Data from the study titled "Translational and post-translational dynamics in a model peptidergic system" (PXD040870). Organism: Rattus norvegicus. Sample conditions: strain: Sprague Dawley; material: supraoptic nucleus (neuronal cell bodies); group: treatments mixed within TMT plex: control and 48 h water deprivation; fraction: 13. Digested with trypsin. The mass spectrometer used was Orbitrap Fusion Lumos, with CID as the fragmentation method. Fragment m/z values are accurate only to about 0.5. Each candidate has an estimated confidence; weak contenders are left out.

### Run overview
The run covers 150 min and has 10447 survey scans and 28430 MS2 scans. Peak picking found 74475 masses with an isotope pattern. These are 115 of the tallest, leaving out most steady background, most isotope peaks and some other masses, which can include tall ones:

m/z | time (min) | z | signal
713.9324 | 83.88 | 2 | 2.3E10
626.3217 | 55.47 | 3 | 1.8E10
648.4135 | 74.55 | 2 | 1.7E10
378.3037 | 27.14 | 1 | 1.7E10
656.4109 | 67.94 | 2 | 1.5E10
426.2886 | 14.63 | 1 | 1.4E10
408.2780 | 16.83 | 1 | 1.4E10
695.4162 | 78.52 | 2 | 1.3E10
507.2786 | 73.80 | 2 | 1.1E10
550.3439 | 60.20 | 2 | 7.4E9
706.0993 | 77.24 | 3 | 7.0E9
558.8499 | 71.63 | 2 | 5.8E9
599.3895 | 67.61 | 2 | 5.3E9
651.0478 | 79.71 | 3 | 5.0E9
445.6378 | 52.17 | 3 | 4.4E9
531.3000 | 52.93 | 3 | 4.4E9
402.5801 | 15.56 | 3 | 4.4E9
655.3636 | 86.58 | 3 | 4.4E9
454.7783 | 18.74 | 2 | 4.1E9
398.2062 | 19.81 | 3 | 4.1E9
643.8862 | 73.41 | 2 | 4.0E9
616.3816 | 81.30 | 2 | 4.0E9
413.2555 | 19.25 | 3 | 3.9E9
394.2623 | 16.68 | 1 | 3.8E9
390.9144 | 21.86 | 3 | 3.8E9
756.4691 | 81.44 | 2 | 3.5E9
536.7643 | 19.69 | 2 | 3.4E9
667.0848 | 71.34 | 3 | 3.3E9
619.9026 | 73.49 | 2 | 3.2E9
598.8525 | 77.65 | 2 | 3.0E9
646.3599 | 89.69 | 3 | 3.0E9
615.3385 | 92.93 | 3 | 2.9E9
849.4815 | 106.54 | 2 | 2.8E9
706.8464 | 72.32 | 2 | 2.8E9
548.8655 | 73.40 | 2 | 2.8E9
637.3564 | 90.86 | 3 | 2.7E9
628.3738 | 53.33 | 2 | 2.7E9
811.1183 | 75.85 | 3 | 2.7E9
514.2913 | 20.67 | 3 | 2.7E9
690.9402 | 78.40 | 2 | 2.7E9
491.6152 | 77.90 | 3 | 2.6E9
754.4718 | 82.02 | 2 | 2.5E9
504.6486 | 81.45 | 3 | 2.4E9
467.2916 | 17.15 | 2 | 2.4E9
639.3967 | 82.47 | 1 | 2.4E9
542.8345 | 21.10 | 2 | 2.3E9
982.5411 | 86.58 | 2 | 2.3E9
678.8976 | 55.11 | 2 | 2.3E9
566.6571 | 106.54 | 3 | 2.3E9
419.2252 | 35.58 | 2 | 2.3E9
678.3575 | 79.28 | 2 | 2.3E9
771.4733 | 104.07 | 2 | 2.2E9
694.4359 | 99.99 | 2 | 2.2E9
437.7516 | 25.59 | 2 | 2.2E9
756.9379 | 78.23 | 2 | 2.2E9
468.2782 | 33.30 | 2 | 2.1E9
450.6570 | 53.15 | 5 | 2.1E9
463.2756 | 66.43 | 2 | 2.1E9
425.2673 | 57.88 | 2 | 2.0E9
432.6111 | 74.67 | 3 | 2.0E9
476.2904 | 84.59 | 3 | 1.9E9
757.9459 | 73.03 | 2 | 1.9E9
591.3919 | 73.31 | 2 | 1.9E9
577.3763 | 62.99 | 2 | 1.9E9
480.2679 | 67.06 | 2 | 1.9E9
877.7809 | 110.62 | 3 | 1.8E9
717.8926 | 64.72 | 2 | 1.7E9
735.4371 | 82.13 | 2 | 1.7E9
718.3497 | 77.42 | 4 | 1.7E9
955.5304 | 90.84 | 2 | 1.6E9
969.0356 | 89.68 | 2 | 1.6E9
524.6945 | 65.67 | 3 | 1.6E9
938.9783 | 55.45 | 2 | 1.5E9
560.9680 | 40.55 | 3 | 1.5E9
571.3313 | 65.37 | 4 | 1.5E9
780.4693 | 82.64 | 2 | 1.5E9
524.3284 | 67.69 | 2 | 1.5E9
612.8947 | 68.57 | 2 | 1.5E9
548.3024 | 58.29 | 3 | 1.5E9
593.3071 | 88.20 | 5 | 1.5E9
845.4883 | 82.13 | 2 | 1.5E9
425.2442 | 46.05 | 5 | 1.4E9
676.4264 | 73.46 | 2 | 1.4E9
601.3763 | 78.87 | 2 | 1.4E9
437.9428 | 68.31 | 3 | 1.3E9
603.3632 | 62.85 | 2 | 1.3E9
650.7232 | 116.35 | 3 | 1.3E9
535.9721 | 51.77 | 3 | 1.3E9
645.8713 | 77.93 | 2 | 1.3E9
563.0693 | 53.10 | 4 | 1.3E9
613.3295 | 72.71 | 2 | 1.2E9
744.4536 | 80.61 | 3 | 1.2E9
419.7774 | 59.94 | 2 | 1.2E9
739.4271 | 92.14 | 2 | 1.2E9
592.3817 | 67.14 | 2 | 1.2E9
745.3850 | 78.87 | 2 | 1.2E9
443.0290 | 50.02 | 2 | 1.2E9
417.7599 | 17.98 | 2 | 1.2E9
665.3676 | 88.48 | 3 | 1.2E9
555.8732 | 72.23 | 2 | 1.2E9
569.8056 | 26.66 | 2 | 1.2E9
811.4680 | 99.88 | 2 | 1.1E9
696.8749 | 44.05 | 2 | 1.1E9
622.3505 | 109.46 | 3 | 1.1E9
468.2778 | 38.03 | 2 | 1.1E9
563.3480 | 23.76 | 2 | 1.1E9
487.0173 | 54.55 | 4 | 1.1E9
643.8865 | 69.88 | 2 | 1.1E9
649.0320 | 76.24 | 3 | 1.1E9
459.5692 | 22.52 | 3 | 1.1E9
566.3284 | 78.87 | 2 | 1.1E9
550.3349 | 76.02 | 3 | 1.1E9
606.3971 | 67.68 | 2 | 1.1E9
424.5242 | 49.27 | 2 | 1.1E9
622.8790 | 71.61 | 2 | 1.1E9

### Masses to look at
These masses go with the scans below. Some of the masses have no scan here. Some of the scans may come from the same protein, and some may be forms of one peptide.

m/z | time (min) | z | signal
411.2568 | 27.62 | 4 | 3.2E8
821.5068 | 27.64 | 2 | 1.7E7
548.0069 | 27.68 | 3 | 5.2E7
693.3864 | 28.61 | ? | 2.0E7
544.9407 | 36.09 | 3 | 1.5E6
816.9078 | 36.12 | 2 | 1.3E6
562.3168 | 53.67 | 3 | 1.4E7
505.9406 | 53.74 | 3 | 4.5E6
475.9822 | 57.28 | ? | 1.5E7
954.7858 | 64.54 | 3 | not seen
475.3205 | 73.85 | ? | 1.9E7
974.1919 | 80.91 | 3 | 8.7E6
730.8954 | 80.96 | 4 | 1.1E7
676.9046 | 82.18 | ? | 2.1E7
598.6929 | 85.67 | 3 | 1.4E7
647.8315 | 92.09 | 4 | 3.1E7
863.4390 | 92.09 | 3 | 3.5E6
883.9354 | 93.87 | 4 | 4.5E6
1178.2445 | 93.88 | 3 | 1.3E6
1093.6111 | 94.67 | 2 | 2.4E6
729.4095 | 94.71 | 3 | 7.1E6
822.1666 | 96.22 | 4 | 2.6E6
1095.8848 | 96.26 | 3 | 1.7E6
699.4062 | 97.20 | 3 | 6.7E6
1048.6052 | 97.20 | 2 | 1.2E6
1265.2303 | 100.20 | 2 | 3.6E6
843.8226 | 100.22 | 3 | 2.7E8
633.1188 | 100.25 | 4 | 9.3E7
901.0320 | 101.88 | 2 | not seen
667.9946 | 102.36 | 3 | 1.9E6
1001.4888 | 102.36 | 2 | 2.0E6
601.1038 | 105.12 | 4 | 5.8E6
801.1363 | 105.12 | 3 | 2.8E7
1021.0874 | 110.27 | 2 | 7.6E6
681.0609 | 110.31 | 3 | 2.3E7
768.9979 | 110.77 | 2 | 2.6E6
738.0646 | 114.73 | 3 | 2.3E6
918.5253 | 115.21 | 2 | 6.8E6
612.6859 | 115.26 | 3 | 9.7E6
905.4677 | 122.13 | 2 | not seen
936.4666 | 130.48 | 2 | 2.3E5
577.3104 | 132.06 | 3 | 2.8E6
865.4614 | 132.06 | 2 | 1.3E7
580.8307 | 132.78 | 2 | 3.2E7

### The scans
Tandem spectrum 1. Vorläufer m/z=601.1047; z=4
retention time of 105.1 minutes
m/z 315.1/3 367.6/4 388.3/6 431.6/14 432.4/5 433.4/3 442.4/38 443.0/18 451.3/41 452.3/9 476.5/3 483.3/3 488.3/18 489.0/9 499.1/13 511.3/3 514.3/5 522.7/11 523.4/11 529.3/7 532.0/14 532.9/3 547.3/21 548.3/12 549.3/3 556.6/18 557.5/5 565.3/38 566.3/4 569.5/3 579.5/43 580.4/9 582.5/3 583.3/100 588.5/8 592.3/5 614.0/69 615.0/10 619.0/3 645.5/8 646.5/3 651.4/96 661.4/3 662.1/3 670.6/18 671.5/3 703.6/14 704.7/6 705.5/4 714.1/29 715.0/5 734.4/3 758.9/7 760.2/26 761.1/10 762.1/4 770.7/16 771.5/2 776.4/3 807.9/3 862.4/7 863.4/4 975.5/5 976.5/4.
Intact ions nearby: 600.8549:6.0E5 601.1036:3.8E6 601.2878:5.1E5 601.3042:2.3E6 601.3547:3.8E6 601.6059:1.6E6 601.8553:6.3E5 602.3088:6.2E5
Candidate sequences:
- (tmtpro)-N(deam)QWQLSLDDLK(tmtpro)K(tmtpro) (prob. 85%)
- (tmtpro)-NQ(deam)WQLSLDDLK(tmtpro)K(tmtpro) (prob. 10%)
These differ only in where the modification sits.
From: 2',3'-cyclic-nucleotide 3'-phosphodiesterase (Cnp, P13233)
Fragment assignments (best match): 614.0 is y5 2+, 579.5 is b7-H2O 2+, 451.3 is y1, 442.4 is y2 2+, 714.1 is y7 2+, 760.2 is b10 2+, 670.6 is y6 2+, 770.7 is y8 2+, 703.6 is b9 2+, 532.0 is b6 2+, 499.1 is y3 2+, 522.7 is b6-H2O 2+, 452.3 is y1 isotope, 588.5 is b7 2+, 862.4 is b4, 975.5 is b5, 863.4 is b4 isotope, 976.5 is b5 isotope, 734.4 is b3

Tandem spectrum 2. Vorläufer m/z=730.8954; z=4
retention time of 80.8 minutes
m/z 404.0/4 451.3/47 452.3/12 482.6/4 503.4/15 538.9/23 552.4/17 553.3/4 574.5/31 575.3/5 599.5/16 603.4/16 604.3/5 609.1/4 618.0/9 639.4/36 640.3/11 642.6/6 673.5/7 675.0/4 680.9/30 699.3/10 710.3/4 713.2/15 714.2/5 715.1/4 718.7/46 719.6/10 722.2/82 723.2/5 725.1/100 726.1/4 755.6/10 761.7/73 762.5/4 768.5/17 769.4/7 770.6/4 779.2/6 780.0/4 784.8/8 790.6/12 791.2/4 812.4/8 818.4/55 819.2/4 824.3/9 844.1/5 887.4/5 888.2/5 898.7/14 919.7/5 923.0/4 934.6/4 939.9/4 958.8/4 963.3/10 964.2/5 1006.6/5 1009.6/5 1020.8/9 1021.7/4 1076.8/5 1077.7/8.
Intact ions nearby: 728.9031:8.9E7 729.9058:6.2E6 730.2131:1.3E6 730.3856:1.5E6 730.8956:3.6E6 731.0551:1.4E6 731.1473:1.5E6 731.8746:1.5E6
Candidate sequences:
- (tmtpro)-GVEESQAAASEK(tmtpro)EDLESTK(tmtpro) (prob. 99%)
From: GOLD domain-containing protein (Tmed8, A0ABK0M1P8)
Fragment assignments: 451.3 is y1, 639.4 is y3, 574.5 is b9 2+, 538.9 is b8 2+, 552.4 is y2, 768.5 is y4, 503.4 is b7 2+, 898.7 is b12 2+, 452.3 is y1 isotope, 640.3 is y3 isotope, 963.3 is b13 2+, 1020.8 is b14 2+, 618.0 is b10 2+, 769.4 is y4 isotope, 844.1 is y9 2+, 887.4 is y10 2+, 553.3 is y2 isotope, 934.6 is b6, 923.0 is y11 2+, 958.8 is y12 2+

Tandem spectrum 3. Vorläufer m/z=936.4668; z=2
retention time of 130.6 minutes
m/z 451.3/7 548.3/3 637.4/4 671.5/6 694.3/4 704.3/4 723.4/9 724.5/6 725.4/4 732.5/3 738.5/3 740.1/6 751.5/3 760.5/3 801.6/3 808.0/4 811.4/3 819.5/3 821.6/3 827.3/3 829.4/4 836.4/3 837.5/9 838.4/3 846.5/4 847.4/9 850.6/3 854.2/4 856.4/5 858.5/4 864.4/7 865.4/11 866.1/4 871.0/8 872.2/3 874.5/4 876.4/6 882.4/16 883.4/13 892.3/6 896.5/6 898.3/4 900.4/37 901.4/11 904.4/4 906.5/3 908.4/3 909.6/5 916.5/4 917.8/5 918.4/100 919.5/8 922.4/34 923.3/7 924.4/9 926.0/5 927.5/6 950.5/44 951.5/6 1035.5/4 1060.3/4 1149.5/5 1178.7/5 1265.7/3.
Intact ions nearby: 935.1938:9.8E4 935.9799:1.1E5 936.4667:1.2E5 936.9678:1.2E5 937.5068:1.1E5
Candidate sequences:
- (tmtpro)-SMSINLPMSC(cam)LDSI (prob. 80%)
From: Microtubule-associated protein 2 (Map2, P15146), if the peptide is right
Fragment assignments: 950.5 is b6, 922.4 is y8, 723.4 is b4, 837.5 is b5, 923.3 is y8 isotope, 951.5 is b6 isotope, 1149.5 is y10, 1178.7 is b8, 694.3 is y6, 904.4 is y8-H2O, 1035.5 is y9, 819.5 is b5-H2O, 838.4 is b5 isotope, 1265.7 is b9

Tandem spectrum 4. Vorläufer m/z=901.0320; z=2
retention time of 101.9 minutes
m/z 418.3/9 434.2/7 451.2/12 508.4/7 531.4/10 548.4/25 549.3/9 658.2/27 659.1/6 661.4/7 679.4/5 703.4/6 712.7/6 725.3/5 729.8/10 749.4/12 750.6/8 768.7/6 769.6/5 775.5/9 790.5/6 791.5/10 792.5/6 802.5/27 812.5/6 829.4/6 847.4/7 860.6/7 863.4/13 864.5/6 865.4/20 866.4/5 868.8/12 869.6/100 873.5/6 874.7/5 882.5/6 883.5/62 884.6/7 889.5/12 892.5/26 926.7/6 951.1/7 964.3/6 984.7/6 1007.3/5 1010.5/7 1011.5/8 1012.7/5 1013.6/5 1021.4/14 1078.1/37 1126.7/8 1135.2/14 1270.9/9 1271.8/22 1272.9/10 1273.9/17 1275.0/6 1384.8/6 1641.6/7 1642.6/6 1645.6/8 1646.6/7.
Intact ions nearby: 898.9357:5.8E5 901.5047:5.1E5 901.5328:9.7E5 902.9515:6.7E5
Candidate sequences:
- (tmtpro)-IIFLM(ox)GGPGSGK(tmtpro) (prob. 90%)
From: Adenylate kinase isoenzyme 5 (Ak5, A6HWM1)
Fragment assignments: 863.4 is y7, 749.4 is y5, 451.2 is y1, 531.4 is b2, 791.5 is b4, 1270.9 is y10, 418.3 is b1, 434.2 is y1-NH3, 508.4 is y2, 1010.5 is y8, 864.5 is y7 isotope, 792.5 is b4 isotope

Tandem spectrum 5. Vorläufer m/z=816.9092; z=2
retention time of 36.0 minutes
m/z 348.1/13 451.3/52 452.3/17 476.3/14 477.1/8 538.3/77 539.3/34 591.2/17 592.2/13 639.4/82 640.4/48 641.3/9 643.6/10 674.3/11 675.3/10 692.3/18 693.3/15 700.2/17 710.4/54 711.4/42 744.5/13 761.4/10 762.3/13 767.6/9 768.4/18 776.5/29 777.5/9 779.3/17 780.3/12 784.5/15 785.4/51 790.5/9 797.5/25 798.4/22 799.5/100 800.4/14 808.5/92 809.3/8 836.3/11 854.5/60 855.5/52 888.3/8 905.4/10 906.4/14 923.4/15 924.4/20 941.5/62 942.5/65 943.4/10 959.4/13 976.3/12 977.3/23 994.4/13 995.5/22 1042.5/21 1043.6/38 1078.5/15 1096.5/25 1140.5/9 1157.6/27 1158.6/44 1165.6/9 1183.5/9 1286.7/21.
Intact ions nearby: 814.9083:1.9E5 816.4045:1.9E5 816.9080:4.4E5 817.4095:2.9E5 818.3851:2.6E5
Candidate sequences:
- M(ox)SLQDTSGSATSK(tmtpro) (prob. 99%)
From: Microtubule-associated protein 2 (Map2, P15146)
Fragment assignments: 639.4 is y3, 538.3 is y2, 941.5 is y7, 854.5 is y6, 710.4 is y4, 451.3 is y1, 539.3 is y2 isotope, 1157.6 is y9, 797.5 is y5, 977.3 is b10-NH3, 1042.5 is y8, 924.4 is y7-NH3, 692.3 is b6, 452.3 is y1 isotope, 779.3 is b7, 591.2 is b5, 1078.5 is b11-NH3, 923.4 is b9, 906.4 is b9-NH3, 476.3 is b4, 762.3 is b7-NH3, 994.4 is b10, 348.1 is b3, 976.3 is b10-H2O, 674.3 is b6-H2O, 836.3 is b8, 761.4 is b7-H2O, 905.4 is b9-H2O, 643.6 is y10 2+, 1140.5 is y9-NH3

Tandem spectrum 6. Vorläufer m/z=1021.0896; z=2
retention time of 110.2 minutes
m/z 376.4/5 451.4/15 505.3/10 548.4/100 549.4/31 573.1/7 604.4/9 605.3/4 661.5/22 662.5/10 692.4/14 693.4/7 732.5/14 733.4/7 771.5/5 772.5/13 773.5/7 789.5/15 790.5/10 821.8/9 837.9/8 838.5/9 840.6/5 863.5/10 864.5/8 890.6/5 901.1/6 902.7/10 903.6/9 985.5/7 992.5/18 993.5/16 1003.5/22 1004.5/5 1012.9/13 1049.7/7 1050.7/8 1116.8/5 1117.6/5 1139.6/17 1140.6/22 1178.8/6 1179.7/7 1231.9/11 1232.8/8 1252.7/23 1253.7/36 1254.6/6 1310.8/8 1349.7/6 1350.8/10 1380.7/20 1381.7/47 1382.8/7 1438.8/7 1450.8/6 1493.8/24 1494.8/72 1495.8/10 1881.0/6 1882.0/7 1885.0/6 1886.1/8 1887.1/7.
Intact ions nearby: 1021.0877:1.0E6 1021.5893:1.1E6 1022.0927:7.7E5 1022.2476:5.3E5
Candidate sequences:
- (tmtpro)-AEVQMEFIQLPK(tmtpro) (prob. 99%)
From: Microtubule-associated protein 2 (Map2, P15146)
Fragment assignments: 548.4 is y2, 549.4 is y2 isotope, 1493.8 is b10, 1252.7 is b8, 661.5 is y3, 1380.7 is b9, 992.5 is b6, 1139.6 is b7, 789.5 is y4, 451.4 is y1, 732.5 is b4, 772.5 is y4-NH3, 1012.9 is precursor-NH3 2+, 902.7 is y5, 863.5 is b5, 505.3 is b2, 662.5 is y3 isotope, 604.4 is b3, 773.5 is y4-NH3 isotope, 733.4 is b4 isotope, 1049.7 is y6, 1178.8 is y7, 771.5 is y4-H2O, 376.4 is b1, 605.3 is b3 isotope

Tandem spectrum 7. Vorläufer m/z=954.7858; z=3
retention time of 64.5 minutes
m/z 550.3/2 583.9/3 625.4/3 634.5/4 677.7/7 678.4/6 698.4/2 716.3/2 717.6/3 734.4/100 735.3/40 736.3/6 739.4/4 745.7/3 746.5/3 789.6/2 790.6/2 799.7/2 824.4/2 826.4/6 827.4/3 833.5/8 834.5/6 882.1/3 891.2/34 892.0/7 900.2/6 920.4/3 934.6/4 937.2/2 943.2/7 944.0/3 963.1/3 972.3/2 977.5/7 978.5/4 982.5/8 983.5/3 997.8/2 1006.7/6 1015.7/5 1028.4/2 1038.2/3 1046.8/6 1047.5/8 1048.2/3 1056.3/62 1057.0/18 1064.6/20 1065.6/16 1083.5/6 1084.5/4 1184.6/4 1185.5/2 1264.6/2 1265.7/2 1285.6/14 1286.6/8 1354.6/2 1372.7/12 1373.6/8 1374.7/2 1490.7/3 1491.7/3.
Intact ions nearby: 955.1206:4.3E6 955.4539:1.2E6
Candidate sequences:
- (tmtpro)-SSSEESATTTSPESISGSVPSSGSSGR (prob. 99%)
From: UV excision repair protein RAD23 (Rad23a, A6IY71)
Fragment assignments: 734.4 is y8, 1056.3 is b19-H2O 2+, 735.3 is y8 isotope, 1064.6 is y12, 1285.6 is b10, 1372.7 is b11, 1286.6 is b10 isotope, 833.5 is y9, 1373.6 is b11 isotope, 982.5 is b7, 1047.5 is y12-NH3, 977.5 is y11, 1083.5 is b8, 978.5 is y11 isotope, 1184.6 is b9, 1490.7 is y16, 983.5 is b7 isotope, 1491.7 is y16 isotope, 920.4 is y10, 789.6 is y17 2+, 716.3 is y8-H2O, 1264.6 is y14, 824.4 is b5, 550.3 is y6, 1185.5 is b9 isotope, 1265.7 is y14 isotope

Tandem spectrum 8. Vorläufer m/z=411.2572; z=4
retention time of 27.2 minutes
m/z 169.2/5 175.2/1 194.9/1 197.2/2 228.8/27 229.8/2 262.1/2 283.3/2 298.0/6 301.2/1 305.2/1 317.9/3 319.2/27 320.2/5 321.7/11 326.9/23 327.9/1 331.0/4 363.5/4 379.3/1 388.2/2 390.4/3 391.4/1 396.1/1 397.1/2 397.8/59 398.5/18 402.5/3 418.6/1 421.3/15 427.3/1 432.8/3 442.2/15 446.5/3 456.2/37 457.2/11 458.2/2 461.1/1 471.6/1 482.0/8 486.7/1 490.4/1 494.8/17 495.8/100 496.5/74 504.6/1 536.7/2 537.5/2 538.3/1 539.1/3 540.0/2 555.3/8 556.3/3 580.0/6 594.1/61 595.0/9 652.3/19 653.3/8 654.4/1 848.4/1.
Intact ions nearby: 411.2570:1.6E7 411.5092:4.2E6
Candidate sequences:
- (tmtpro)-GK(tmtpro)PVPVHGSR (prob. 99%)
From: 2',3'-cyclic-nucleotide 3'-phosphodiesterase (Cnp, P13233)
Fragment assignments: 495.8 is b4 2+, 594.1 is b6 2+, 397.8 is b2 2+, 456.2 is y4, 228.8 is y4 2+, 319.2 is y3, 326.9 is y6 2+, 652.3 is y6, 442.2 is b7 3+, 457.2 is y4 isotope, 653.3 is y6 isotope, 555.3 is y5, 556.3 is y5 isotope, 446.5 is b3 2+

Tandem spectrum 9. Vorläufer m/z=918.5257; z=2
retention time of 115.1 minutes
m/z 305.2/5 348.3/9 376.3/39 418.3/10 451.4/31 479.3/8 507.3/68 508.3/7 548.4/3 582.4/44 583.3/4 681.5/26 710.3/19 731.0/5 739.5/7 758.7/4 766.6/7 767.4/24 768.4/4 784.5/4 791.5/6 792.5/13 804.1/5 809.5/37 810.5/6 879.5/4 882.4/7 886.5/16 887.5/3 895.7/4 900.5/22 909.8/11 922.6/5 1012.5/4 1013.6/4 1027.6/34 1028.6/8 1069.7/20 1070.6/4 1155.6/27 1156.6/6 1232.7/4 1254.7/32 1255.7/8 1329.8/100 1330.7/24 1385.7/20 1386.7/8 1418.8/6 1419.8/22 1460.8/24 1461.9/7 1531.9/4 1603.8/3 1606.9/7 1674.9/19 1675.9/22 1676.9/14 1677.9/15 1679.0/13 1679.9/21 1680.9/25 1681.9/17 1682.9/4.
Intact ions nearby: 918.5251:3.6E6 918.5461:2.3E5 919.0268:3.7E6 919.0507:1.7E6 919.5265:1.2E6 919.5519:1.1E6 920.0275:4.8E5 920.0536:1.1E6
Candidate sequences:
- (tmtpro)-AMPYFIQVMK(tmtpro) (prob. 99%)
From: Clathrin heavy chain 1 (Cltc, P11442)
Fragment assignments: 1329.8 is y8, 507.3 is b2, 582.4 is y2, 376.3 is b1, 809.5 is y4, 1027.6 is b6, 1254.7 is b8, 451.4 is y1, 1155.6 is b7, 681.5 is y3, 767.4 is b4, 1330.7 is y8 isotope, 1460.8 is y9, 1385.7 is b9, 1069.7 is y6, 886.5 is a5, 792.5 is y4-NH3, 909.8 is precursor-H2O 2+, 348.3 is a1, 1255.7 is b8 isotope, 1028.6 is b6 isotope, 1386.7 is b9 isotope, 479.3 is a2, 1461.9 is y9 isotope, 508.3 is b2 isotope, 739.5 is a4, 1156.6 is b7 isotope, 810.5 is y4 isotope, 791.5 is y4-H2O, 731.0 is y9 2+, 922.6 is y5, 1232.7 is y7, 1070.6 is y6 isotope, 768.4 is b4 isotope, 583.3 is y2 isotope

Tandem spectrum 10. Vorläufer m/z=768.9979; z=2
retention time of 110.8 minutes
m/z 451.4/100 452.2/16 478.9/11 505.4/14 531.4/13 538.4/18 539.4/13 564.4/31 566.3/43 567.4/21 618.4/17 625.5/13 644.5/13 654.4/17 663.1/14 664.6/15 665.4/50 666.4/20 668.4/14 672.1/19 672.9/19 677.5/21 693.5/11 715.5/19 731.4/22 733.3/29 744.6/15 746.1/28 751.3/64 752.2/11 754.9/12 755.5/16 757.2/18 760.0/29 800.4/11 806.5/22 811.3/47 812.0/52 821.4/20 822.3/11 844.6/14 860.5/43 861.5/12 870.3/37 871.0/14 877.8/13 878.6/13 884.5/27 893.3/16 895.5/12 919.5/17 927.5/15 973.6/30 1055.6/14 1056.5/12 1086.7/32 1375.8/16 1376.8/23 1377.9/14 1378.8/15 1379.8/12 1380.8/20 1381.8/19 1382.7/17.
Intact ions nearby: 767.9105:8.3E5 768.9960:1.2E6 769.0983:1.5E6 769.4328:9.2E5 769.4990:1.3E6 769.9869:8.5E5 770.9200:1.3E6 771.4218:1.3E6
Candidate sequences:
- (tmtpro)-AELLEIIK(tmtpro) (prob. 99%)
From: Putative pre-mRNA-splicing factor ATP-dependent RNA helicase DHX32 (Dhx32, A6HX39)
Fragment assignments: 451.4 is y1, 860.5 is b5, 1086.7 is b7, 564.4 is y2, 973.6 is b6, 760.0 is precursor-H2O 2+, 806.5 is y4, 731.4 is b4, 677.5 is y3, 919.5 is y5, 618.4 is b3, 452.2 is y1 isotope, 505.4 is b2, 861.5 is b5 isotope

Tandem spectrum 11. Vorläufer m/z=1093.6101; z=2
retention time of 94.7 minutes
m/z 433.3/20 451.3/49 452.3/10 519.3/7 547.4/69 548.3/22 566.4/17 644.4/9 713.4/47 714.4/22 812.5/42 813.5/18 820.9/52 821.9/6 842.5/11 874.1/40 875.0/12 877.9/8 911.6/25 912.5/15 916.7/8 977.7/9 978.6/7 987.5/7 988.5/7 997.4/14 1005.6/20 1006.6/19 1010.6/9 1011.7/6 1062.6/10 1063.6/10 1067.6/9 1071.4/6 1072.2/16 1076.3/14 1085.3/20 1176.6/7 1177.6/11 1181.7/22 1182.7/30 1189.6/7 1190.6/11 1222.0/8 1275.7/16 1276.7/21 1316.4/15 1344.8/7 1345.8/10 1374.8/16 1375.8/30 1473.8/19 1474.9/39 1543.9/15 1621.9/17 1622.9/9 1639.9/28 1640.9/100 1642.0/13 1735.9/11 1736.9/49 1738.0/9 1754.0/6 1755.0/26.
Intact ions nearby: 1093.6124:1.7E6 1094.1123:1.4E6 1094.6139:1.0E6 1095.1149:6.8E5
Candidate sequences:
- (tmtpro)-QNPPTYGNVVVFDK(tmtpro) (prob. 99%)
From: Complement C1q subcomponent subunit A (C1qa, P31720)
Fragment assignments: 547.4 is b2, 820.9 is y12 2+, 451.3 is y1, 1736.9 is y13-NH3, 713.4 is y3, 812.5 is y4, 1639.9 is y12, 911.6 is y5, 1181.7 is y8, 548.3 is b2 isotope, 714.4 is y3 isotope, 1005.6 is b6, 433.3 is b1, 1473.8 is b11, 813.5 is y4 isotope, 566.4 is y2, 1621.9 is y12-H2O, 1374.8 is b10, 1275.7 is b9, 912.5 is y5 isotope, 842.5 is b5, 1735.9 is b13, 1062.6 is b7, 452.3 is y1 isotope, 1738.0 is y13-NH3 isotope, 1010.6 is y6, 644.4 is b3, 877.9 is y13 2+, 1344.8 is y9, 1176.6 is b8, 987.5 is b6-H2O, 519.3 is a2, 1754.0 is y13, 1011.7 is y6 isotope

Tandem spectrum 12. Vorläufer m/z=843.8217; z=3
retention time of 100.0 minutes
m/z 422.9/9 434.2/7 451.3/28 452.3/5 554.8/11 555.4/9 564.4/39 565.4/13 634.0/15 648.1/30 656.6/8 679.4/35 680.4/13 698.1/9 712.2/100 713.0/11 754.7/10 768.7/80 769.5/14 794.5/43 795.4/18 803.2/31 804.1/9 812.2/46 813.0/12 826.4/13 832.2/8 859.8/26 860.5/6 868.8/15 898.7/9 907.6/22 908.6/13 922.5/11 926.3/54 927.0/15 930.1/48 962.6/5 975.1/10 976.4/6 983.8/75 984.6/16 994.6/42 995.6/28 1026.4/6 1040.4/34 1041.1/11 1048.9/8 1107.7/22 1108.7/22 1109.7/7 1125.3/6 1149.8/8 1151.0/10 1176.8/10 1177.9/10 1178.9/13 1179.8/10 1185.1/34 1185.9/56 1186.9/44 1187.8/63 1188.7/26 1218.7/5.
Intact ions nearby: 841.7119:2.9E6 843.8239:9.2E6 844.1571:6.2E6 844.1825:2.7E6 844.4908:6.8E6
Candidate sequences:
- (tmtpro)-EK(tmtpro)NQWQLSLDDLK(tmtpro) (prob. 99%)
From: 2',3'-cyclic-nucleotide 3'-phosphodiesterase (Cnp, P13233)
Fragment assignments: 712.2 is b6 2+, 768.7 is b7 2+, 983.8 is b11 2+, 926.3 is b10 2+, 812.2 is b8 2+, 794.5 is y4, 994.6 is y6, 564.4 is y2, 679.4 is y3, 1040.4 is b12 2+, 648.1 is b5 2+, 995.6 is y6 isotope, 451.3 is y1, 1108.7 is b4, 907.6 is y5, 1107.7 is y7, 795.4 is y4 isotope, 868.8 is b9 2+, 565.4 is y2 isotope, 680.4 is y3 isotope, 908.6 is y5 isotope, 554.8 is b4 2+ or y7 2+, 1048.9 is y12 2+, 1109.7 is b4 isotope, 1218.7 is y8-NH3, 452.3 is y1 isotope, 962.6 is b3-H2O

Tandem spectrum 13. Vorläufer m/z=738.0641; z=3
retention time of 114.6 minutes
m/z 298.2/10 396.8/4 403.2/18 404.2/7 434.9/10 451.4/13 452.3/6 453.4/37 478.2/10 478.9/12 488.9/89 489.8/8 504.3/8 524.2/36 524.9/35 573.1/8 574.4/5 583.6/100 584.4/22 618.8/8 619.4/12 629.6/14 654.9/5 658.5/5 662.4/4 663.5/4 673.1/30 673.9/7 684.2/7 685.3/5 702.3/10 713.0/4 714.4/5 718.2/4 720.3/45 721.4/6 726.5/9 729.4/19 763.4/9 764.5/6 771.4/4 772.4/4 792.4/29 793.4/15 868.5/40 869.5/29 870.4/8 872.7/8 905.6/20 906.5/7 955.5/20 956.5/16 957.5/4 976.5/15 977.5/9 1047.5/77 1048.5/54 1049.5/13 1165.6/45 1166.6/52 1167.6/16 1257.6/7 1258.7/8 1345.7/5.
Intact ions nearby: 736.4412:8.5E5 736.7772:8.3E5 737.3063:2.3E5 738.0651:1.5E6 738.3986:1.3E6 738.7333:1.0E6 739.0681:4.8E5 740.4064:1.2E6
Candidate sequences:
- (tmtpro)-DEWGLAAPISPGPLTPMR (prob. 99%)
From: Microtubule-associated protein 2 (Map2, P15146)
Fragment assignments: 583.6 is y11 2+, 488.9 is b6 2+, 1047.5 is b7, 1048.5 is b7 isotope, 1165.6 is y11, 868.5 is y8, 453.4 is b5 2+, 524.2 is b7 2+, 673.1 is b10 2+, 792.4 is b4, 905.6 is b15 2+, 955.5 is y9, 403.2 is y3, 793.4 is b4 isotope, 976.5 is b6, 629.6 is b9 2+, 478.2 is y9 2+, 434.9 is y8 2+, 977.5 is b6 isotope, 504.3 is y4, 618.8 is y12 2+, 1257.6 is b9, 714.4 is y6, 574.4 is y11-H2O 2+, 771.4 is y7

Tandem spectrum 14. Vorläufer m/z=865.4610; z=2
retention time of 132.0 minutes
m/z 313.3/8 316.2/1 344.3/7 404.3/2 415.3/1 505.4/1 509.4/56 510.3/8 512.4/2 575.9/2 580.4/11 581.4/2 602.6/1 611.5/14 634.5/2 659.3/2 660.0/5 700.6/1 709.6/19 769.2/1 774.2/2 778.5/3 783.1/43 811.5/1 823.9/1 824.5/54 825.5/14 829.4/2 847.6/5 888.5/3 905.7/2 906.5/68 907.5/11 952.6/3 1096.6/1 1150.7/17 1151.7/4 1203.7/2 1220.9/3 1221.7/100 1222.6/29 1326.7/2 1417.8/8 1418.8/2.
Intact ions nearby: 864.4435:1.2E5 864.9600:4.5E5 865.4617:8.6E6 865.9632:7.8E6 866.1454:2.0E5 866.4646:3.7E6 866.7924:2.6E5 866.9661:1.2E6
Candidate sequences:
- (tmtpro)-VTEGSQPFAPVFF (prob. 99%)
From: Microtubule-associated protein 2 (Map2, P15146)
Fragment assignments: 1221.7 is b9, 906.5 is b6, 509.4 is y4, 824.5 is y7, 1222.6 is b9 isotope, 1150.7 is b8, 825.5 is y7 isotope, 580.4 is y5, 907.5 is b6 isotope, 313.3 is y2, 1417.8 is b11, 510.3 is y4 isotope, 1151.7 is b8 isotope, 888.5 is b6-H2O, 778.5 is b5, 952.6 is y8, 1418.8 is b11 isotope, 1203.7 is b9-H2O, 404.3 is b1, 581.4 is y5 isotope

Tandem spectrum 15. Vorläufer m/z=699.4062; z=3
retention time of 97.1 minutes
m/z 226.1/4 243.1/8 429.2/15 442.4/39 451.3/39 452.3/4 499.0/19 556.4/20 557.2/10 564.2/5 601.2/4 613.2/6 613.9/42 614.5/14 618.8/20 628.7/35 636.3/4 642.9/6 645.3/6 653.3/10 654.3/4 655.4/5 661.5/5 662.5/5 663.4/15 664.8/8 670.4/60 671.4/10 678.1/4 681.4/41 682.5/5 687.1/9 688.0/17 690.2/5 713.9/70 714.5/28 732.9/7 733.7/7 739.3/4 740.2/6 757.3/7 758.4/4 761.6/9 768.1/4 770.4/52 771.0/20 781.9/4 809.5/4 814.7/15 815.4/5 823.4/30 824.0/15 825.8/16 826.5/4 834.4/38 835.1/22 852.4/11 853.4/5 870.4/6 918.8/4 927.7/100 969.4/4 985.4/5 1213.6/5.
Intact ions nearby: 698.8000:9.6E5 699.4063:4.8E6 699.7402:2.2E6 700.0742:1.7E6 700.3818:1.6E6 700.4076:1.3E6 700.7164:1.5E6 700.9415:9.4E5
Against scan 1, the neutral mass is about 305.19 Da lighter. Recurring here: scan 1's y1, y2 2+, y3 2+, y5 2+, y7 2+ and y8 2+. Moved by the same mass: scan 1's b3 to 429.2.
Candidate sequences:
- NQWQLSLDDLK(tmtpro)K(tmtpro) (prob. 99%)
From: 2',3'-cyclic-nucleotide 3'-phosphodiesterase (Cnp, P13233)
Fragment assignments: 927.7 is y10 2+, 713.9 is y7 2+, 670.4 is b5 or y6 2+, 770.4 is y8 2+, 613.9 is y5 2+, 442.4 is y2 2+, 451.3 is y1, 834.4 is y9 2+, 823.4 is b11 2+, 556.4 is y4 2+, 618.8 is y10 3+, 499.0 is y3 2+, 814.7 is b11-H2O 2+, 429.2 is b3, 852.4 is b7-H2O, 653.3 is b5-NH3, 761.6 is y8-H2O 2+, 243.1 is b2, 757.3 is b6, 870.4 is b7, 985.4 is b8, 853.4 is b7-H2O isotope, 1213.6 is b10, 452.3 is y1 isotope, 739.3 is b6-H2O, 654.3 is b5-NH3 isotope

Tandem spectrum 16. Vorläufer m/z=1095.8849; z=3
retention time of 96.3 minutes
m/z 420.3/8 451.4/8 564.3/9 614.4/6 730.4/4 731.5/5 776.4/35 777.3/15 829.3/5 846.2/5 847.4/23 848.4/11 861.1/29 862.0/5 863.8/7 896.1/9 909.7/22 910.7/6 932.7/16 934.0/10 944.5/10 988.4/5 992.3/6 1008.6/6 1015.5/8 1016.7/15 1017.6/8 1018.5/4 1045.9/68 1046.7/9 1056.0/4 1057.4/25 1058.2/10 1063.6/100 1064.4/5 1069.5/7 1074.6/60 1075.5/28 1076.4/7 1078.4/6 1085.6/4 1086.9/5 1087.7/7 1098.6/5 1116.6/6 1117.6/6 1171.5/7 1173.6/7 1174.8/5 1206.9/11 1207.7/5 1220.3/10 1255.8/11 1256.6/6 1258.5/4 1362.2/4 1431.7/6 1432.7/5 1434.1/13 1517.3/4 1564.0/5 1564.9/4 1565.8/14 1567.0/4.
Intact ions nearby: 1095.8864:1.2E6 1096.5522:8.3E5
Candidate sequences:
- (tmtpro)-DGSPDAPAT(ph)PEK(tmtpro)EEVPFSEYK(tmtpro) (prob. 90%)
From: Microtubule-associated protein 2 (Map2, P15146)
Fragment assignments: 1063.6 is precursor-H3PO4 3+, 1045.9 is y12 2+, 1074.6 is y6, 776.4 is b5, 1075.5 is y6 isotope, 1057.4 is b14 2+ or b15-H3PO4 2+, 847.4 is b6, 932.7 is y10 2+, 777.3 is b5 isotope, 1434.1 is y20 2+, 1206.9 is y16-H3PO4 2+, 848.4 is b6 isotope, 1255.8 is y16 2+, 944.5 is b7, 1220.3 is y15 2+, 564.3 is b3, 420.3 is b1, 451.4 is y1, 1015.5 is b8, 1173.6 is y7, 1431.7 is y9, 614.4 is y2, 1432.7 is y9 isotope, 1098.6 is b9-H3PO4, 829.3 is b6-H2O

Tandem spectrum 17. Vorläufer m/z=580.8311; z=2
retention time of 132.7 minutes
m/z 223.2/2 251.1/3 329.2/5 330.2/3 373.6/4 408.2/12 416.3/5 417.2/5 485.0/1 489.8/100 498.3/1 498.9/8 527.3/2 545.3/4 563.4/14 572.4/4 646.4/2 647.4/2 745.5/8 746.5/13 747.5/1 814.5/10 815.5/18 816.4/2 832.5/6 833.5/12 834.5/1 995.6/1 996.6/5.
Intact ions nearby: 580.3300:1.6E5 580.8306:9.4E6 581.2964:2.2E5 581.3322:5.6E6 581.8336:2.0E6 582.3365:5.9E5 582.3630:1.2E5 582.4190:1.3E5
Candidate sequences:
- (tmtpro)-LDLVSYF (prob. 80%)
From: 2',3'-cyclic-nucleotide 3'-phosphodiesterase (Cnp, P13233), if the peptide is right
Fragment assignments: 815.5 is b5-NH3, 814.5 is b5-H2O, 745.5 is b4, 832.5 is b5, 329.2 is y2, 416.3 is y3, 816.4 is b5-NH3 isotope, 646.4 is b3, 995.6 is b6

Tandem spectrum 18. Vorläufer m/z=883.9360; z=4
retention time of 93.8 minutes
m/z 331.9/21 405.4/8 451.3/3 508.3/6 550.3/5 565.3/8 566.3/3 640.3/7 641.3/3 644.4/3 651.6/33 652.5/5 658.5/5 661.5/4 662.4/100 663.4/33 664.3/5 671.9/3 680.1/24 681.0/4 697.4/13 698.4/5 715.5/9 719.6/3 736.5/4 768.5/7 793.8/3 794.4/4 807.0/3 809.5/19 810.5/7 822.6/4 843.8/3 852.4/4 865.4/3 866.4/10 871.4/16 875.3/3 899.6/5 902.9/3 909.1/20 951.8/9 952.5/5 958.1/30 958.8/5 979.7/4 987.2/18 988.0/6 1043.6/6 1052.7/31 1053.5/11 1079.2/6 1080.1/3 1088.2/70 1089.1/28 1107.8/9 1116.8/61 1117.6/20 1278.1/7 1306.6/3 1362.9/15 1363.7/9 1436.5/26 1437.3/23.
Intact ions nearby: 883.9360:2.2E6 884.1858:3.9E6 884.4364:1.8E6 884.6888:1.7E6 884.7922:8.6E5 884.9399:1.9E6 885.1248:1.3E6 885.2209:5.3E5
Candidate sequences:
- (tmtpro)-GELEHSQQEEDGEEAMAGPPQGLFPGGK(tmtpro) (prob. 99%)
From: Chromogranin-A (Chga, P10354)
Fragment assignments: 662.4 is y4, 1088.2 is b17 2+, 1116.8 is b18 2+, 663.4 is y4 isotope, 651.6 is y10 2+, 1052.7 is b16 2+, 1436.5 is b24 2+, 680.1 is y11 2+, 331.9 is y4 2+, 809.5 is y5, 987.2 is b15 2+, 1362.9 is b23 2+, 1107.8 is y8 or b18-H2O 2+, 951.8 is b14 2+, 715.5 is b4-H2O or y12 2+, 405.4 is y5 2+, 565.3 is y3, 810.5 is y5 isotope, 508.3 is y2, 1043.6 is b16-H2O 2+, 736.5 is b10 2+, 852.4 is b5-H2O, 979.7 is y7, 822.6 is b12 2+, 671.9 is b9 2+, 451.3 is y1, 644.4 is y4-H2O, 566.3 is y3 isotope

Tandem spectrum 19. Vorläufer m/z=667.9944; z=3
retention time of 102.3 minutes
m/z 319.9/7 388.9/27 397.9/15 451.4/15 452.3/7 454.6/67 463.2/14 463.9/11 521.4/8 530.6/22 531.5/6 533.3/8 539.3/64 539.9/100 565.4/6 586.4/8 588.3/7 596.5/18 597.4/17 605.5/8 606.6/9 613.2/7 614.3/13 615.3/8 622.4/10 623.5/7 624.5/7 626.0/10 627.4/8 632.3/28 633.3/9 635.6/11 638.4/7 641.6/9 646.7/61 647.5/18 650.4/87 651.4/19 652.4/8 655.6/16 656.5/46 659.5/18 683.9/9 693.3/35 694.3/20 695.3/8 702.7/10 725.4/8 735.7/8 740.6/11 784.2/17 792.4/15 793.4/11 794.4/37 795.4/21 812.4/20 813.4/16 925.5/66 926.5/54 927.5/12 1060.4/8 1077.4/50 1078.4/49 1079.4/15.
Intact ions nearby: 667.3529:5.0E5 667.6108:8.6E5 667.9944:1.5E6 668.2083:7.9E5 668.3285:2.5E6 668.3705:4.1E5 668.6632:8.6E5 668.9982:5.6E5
Candidate sequences:
- (tmtpro)-FWSSLPSTVC(cam)NDER (prob. 99%)
From: Glypican 4 (Gpc4, Q642B0)
Fragment assignments: 925.5 is b5, 539.3 is y9 2+, 646.7 is b9-H2O 2+, 1077.4 is y9, 794.4 is b4-H2O, 693.3 is y5, 795.4 is b4-H2O isotope, 812.4 is b4, 694.3 is y5 isotope, 655.6 is b9 2+, 792.4 is y6, 533.3 is y4, 725.4 is b3, 735.7 is b10 2+, 638.4 is b2

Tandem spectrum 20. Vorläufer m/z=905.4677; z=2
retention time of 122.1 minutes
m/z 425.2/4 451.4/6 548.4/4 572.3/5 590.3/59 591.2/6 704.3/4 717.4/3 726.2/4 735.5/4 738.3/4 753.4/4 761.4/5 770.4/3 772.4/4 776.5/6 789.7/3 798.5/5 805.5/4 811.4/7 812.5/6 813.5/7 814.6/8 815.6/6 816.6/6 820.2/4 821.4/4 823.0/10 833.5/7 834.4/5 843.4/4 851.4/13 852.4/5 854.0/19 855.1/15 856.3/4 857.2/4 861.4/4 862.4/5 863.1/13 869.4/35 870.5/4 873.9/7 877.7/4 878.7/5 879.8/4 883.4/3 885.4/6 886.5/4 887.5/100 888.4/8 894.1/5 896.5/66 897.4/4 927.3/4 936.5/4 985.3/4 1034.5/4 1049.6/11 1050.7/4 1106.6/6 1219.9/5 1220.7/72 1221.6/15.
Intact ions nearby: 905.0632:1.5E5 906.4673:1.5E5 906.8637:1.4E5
Candidate sequences:
- (tmtpro)-VVC(cam)IC(cam)LGNPPETF (prob. 50%)
From: Bleomycin hydrolase (Blmh, P70645), if the peptide is right
Fragment assignments: 1220.7 is b8, 896.5 is precursor-H2O 2+, 590.3 is y5, 1221.6 is b8 isotope, 1049.6 is b6, 591.2 is y5 isotope, 776.5 is b4, 1106.6 is b7, 572.3 is y5-H2O, 761.4 is y7, 704.3 is y6, 936.5 is b5, 1050.7 is b6 isotope, 1034.5 is y9

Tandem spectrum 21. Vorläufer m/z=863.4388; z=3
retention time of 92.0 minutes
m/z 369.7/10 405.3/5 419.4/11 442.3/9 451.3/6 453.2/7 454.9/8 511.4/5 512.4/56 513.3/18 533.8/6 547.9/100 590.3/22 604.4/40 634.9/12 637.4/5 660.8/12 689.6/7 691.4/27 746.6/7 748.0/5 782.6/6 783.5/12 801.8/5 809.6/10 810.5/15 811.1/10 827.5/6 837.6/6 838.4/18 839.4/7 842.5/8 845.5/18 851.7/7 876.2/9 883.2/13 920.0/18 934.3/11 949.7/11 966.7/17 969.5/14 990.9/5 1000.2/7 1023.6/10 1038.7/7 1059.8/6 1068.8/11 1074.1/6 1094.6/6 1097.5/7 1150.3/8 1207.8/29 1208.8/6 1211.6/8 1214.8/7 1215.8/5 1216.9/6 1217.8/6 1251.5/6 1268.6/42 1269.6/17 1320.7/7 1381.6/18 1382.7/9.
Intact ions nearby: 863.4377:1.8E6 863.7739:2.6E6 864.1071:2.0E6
Candidate sequences:
- (tmtpro)-HAPQVADAILGNQMFTHYDR (prob. 99%)
From: Clathrin heavy chain 1 (Cltc, P11442)
Fragment assignments: 547.9 is b8 2+, 512.4 is b7 2+, 1268.6 is y10, 604.4 is b9 2+, 1207.8 is b9 or b19 2+, 691.4 is y5 or y11 2+, 590.3 is y4, 838.4 is y6, 1381.6 is y11, 1269.6 is y10 isotope, 810.5 is b13 2+, 969.5 is y7, 783.5 is y13 2+, 634.9 is y10 2+, 660.8 is b10 2+ or y17 3+, 1068.8 is b17 2+, 949.7 is b15 2+, 419.4 is b5 2+, 369.7 is b4 2+, 1023.6 is b7, 1382.7 is y11 isotope, 442.3 is b1, 876.2 is b14 2+, 1150.3 is b18 2+, 1211.6 is y9, 454.9 is b6 2+, 1000.2 is b16 2+, 746.6 is b12 2+, 839.4 is y6 isotope, 689.6 is b11 2+, 1097.5 is y8, 453.2 is y3, 1320.7 is b10, 1038.7 is y18 2+, 1251.5 is y10-NH3, 1094.6 is b8, 837.6 is b5, 1074.1 is y19 2+, 748.0 is y12 2+

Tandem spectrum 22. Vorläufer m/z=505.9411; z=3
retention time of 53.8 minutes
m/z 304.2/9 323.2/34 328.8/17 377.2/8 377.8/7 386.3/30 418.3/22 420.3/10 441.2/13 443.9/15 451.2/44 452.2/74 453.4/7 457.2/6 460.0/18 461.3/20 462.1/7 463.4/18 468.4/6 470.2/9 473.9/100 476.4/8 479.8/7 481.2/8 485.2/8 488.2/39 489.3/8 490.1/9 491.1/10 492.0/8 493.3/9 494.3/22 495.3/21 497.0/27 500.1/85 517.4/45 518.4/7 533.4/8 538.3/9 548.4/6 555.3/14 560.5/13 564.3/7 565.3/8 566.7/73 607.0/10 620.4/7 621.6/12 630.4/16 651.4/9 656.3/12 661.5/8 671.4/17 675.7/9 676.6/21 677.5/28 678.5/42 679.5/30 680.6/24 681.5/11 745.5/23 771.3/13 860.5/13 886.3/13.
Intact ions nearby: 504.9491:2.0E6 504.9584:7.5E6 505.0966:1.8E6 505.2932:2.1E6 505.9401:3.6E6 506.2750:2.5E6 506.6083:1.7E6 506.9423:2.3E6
Candidate sequences:
- (tmtpro)-LVLDDTNHER (prob. 99%)
From: 2',3'-cyclic-nucleotide 3'-phosphodiesterase (Cnp, P13233)
Fragment assignments: 517.4 is b2, 386.3 is y6 2+, 745.5 is b4, 418.3 is b1, 671.4 is b9 2+, 328.8 is y5 2+, 630.4 is b3, 443.9 is y7 2+, 555.3 is y4, 886.3 is y7, 771.3 is y6, 441.2 is y3, 860.5 is b5, 656.3 is y5, 607.0 is b8 2+, 304.2 is y2, 538.3 is b7 2+ or y4-NH3, 481.2 is b6 2+, 377.2 is y6-H2O 2+, 518.4 is b2 isotope

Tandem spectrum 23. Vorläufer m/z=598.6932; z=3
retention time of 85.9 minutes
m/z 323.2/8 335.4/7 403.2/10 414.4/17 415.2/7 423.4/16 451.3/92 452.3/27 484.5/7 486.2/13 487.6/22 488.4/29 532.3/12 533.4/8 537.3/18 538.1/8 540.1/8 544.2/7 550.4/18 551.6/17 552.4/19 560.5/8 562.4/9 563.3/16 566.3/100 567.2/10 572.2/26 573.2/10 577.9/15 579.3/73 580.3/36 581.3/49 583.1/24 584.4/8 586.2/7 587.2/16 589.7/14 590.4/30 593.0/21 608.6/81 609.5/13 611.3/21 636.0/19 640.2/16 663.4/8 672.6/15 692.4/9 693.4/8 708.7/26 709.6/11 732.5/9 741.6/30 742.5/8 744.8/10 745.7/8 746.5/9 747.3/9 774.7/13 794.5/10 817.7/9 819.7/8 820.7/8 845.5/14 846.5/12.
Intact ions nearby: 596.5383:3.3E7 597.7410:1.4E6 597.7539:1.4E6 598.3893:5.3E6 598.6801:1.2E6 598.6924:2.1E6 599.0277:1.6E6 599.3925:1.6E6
Candidate sequences:
- (tmtpro)-PQTTLEQLQK(tmtpro) (prob. 75%)
- (tmtpro)-LDQLAEQLQK(tmtpro) (prob. 15%)
The fragments do not clearly separate these candidates.
Fragment assignments (best match): 451.3 is y1, 608.6 is b8 2+, 579.3 is y2, 580.3 is y2 isotope, 452.3 is y1 isotope, 423.4 is b5 2+, 672.6 is b9 2+, 845.5 is b5, 732.5 is b4, 692.4 is y3, 820.7 is y4, 663.4 is b9-H2O 2+

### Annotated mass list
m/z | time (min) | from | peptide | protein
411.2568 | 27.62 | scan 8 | (tmtpro)-GK(tmtpro)PVPVHGSR | Cnp
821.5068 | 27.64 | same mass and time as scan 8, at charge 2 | (tmtpro)-GK(tmtpro)PVPVHGSR | Cnp
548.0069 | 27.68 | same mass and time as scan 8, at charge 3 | (tmtpro)-GK(tmtpro)PVPVHGSR | Cnp
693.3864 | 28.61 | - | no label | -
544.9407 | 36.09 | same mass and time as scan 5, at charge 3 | M(ox)SLQDTSGSATSK(tmtpro) | Map2
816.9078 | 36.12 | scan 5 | M(ox)SLQDTSGSATSK(tmtpro) | Map2
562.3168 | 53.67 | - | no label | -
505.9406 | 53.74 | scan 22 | (tmtpro)-LVLDDTNHER | Cnp
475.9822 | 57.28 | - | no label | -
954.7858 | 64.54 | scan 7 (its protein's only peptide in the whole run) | (tmtpro)-SSSEESATTTSPESISGSVPSSGSSGR | Rad23a (rests on one peptide)
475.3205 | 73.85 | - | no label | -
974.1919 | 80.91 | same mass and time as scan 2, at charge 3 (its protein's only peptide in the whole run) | (tmtpro)-GVEESQAAASEK(tmtpro)EDLESTK(tmtpro) | Tmed8 (rests on one peptide)
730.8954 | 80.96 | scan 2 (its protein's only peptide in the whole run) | (tmtpro)-GVEESQAAASEK(tmtpro)EDLESTK(tmtpro) | Tmed8 (rests on one peptide)
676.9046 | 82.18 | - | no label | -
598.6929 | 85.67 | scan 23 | (tmtpro)-PQTTLEQLQK(tmtpro) (uncertain) | -
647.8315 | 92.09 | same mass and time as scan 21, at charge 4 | (tmtpro)-HAPQVADAILGNQMFTHYDR | Cltc
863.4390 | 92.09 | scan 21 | (tmtpro)-HAPQVADAILGNQMFTHYDR | Cltc
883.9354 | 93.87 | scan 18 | (tmtpro)-GELEHSQQEEDGEEAMAGPPQGLFPGGK(tmtpro) | Chga
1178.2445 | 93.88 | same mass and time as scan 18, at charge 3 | (tmtpro)-GELEHSQQEEDGEEAMAGPPQGLFPGGK(tmtpro) | Chga
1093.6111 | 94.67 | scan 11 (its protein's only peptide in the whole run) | (tmtpro)-QNPPTYGNVVVFDK(tmtpro) | C1qa (rests on one peptide)
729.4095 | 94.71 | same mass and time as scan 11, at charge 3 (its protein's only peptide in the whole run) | (tmtpro)-QNPPTYGNVVVFDK(tmtpro) | C1qa (rests on one peptide)
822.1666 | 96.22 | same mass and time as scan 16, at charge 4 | (tmtpro)-DGSPDAPAT(ph)PEK(tmtpro)EEVPFSEYK(tmtpro) | Map2
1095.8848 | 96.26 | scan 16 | (tmtpro)-DGSPDAPAT(ph)PEK(tmtpro)EEVPFSEYK(tmtpro) | Map2
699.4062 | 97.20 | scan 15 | NQWQLSLDDLK(tmtpro)K(tmtpro) | Cnp
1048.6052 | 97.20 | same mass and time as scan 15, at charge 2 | NQWQLSLDDLK(tmtpro)K(tmtpro) | Cnp
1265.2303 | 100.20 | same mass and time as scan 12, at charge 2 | (tmtpro)-EK(tmtpro)NQWQLSLDDLK(tmtpro) | Cnp
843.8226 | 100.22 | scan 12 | (tmtpro)-EK(tmtpro)NQWQLSLDDLK(tmtpro) | Cnp
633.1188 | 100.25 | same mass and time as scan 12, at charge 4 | (tmtpro)-EK(tmtpro)NQWQLSLDDLK(tmtpro) | Cnp
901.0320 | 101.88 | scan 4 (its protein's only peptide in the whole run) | (tmtpro)-IIFLM(ox)GGPGSGK(tmtpro) | Ak5 (rests on one peptide)
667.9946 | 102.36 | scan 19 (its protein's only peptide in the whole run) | (tmtpro)-FWSSLPSTVC(cam)NDER | Gpc4 (rests on one peptide)
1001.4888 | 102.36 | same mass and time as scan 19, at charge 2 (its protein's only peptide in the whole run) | (tmtpro)-FWSSLPSTVC(cam)NDER | Gpc4 (rests on one peptide)
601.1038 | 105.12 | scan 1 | (tmtpro)-N(deam)QWQLSLDDLK(tmtpro)K(tmtpro) (site uncertain) | Cnp
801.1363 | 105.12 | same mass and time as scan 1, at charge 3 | (tmtpro)-N(deam)QWQLSLDDLK(tmtpro)K(tmtpro) (site uncertain) | Cnp
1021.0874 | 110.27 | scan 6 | (tmtpro)-AEVQMEFIQLPK(tmtpro) | Map2
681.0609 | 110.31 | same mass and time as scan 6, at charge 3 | (tmtpro)-AEVQMEFIQLPK(tmtpro) | Map2
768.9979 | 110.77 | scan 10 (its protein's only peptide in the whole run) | (tmtpro)-AELLEIIK(tmtpro) | Dhx32 (rests on one peptide)
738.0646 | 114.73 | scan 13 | (tmtpro)-DEWGLAAPISPGPLTPMR | Map2
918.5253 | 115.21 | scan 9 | (tmtpro)-AMPYFIQVMK(tmtpro) | Cltc
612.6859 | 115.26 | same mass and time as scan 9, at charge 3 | (tmtpro)-AMPYFIQVMK(tmtpro) | Cltc
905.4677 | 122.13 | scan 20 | (tmtpro)-VVC(cam)IC(cam)LGNPPETF (uncertain) | Blmh, if the peptide is right
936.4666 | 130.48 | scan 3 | (tmtpro)-SMSINLPMSC(cam)LDSI (uncertain) | Map2, if the peptide is right
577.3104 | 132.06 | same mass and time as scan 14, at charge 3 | (tmtpro)-VTEGSQPFAPVFF | Map2
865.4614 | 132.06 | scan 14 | (tmtpro)-VTEGSQPFAPVFF | Map2
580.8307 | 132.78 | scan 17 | (tmtpro)-LDLVSYF (uncertain) | Cnp, if the peptide is right

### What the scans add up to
- Scans 1, 8, 12, 15 and 22: 4 peptides of 2',3'-cyclic-nucleotide 3'-phosphodiesterase (Cnp, P13233). These scans cover residues 118-127, 162-175 and 400-409 of its 420 residues. Scan 17 may belong here too.
- Scans 5, 6, 13, 14 and 16: 5 peptides of Microtubule-associated protein 2 (Map2, P15146). These scans cover residues 276-293, 334-346, 352-364, 1197-1208 and 1351-1371 of its 1861 residues. Scan 3 may belong here too.
- Scans 9 and 21: 2 peptides of Clathrin heavy chain 1 (Cltc, P11442). These scans cover residues 591-610 and 1595-1604 of its 1675 residues.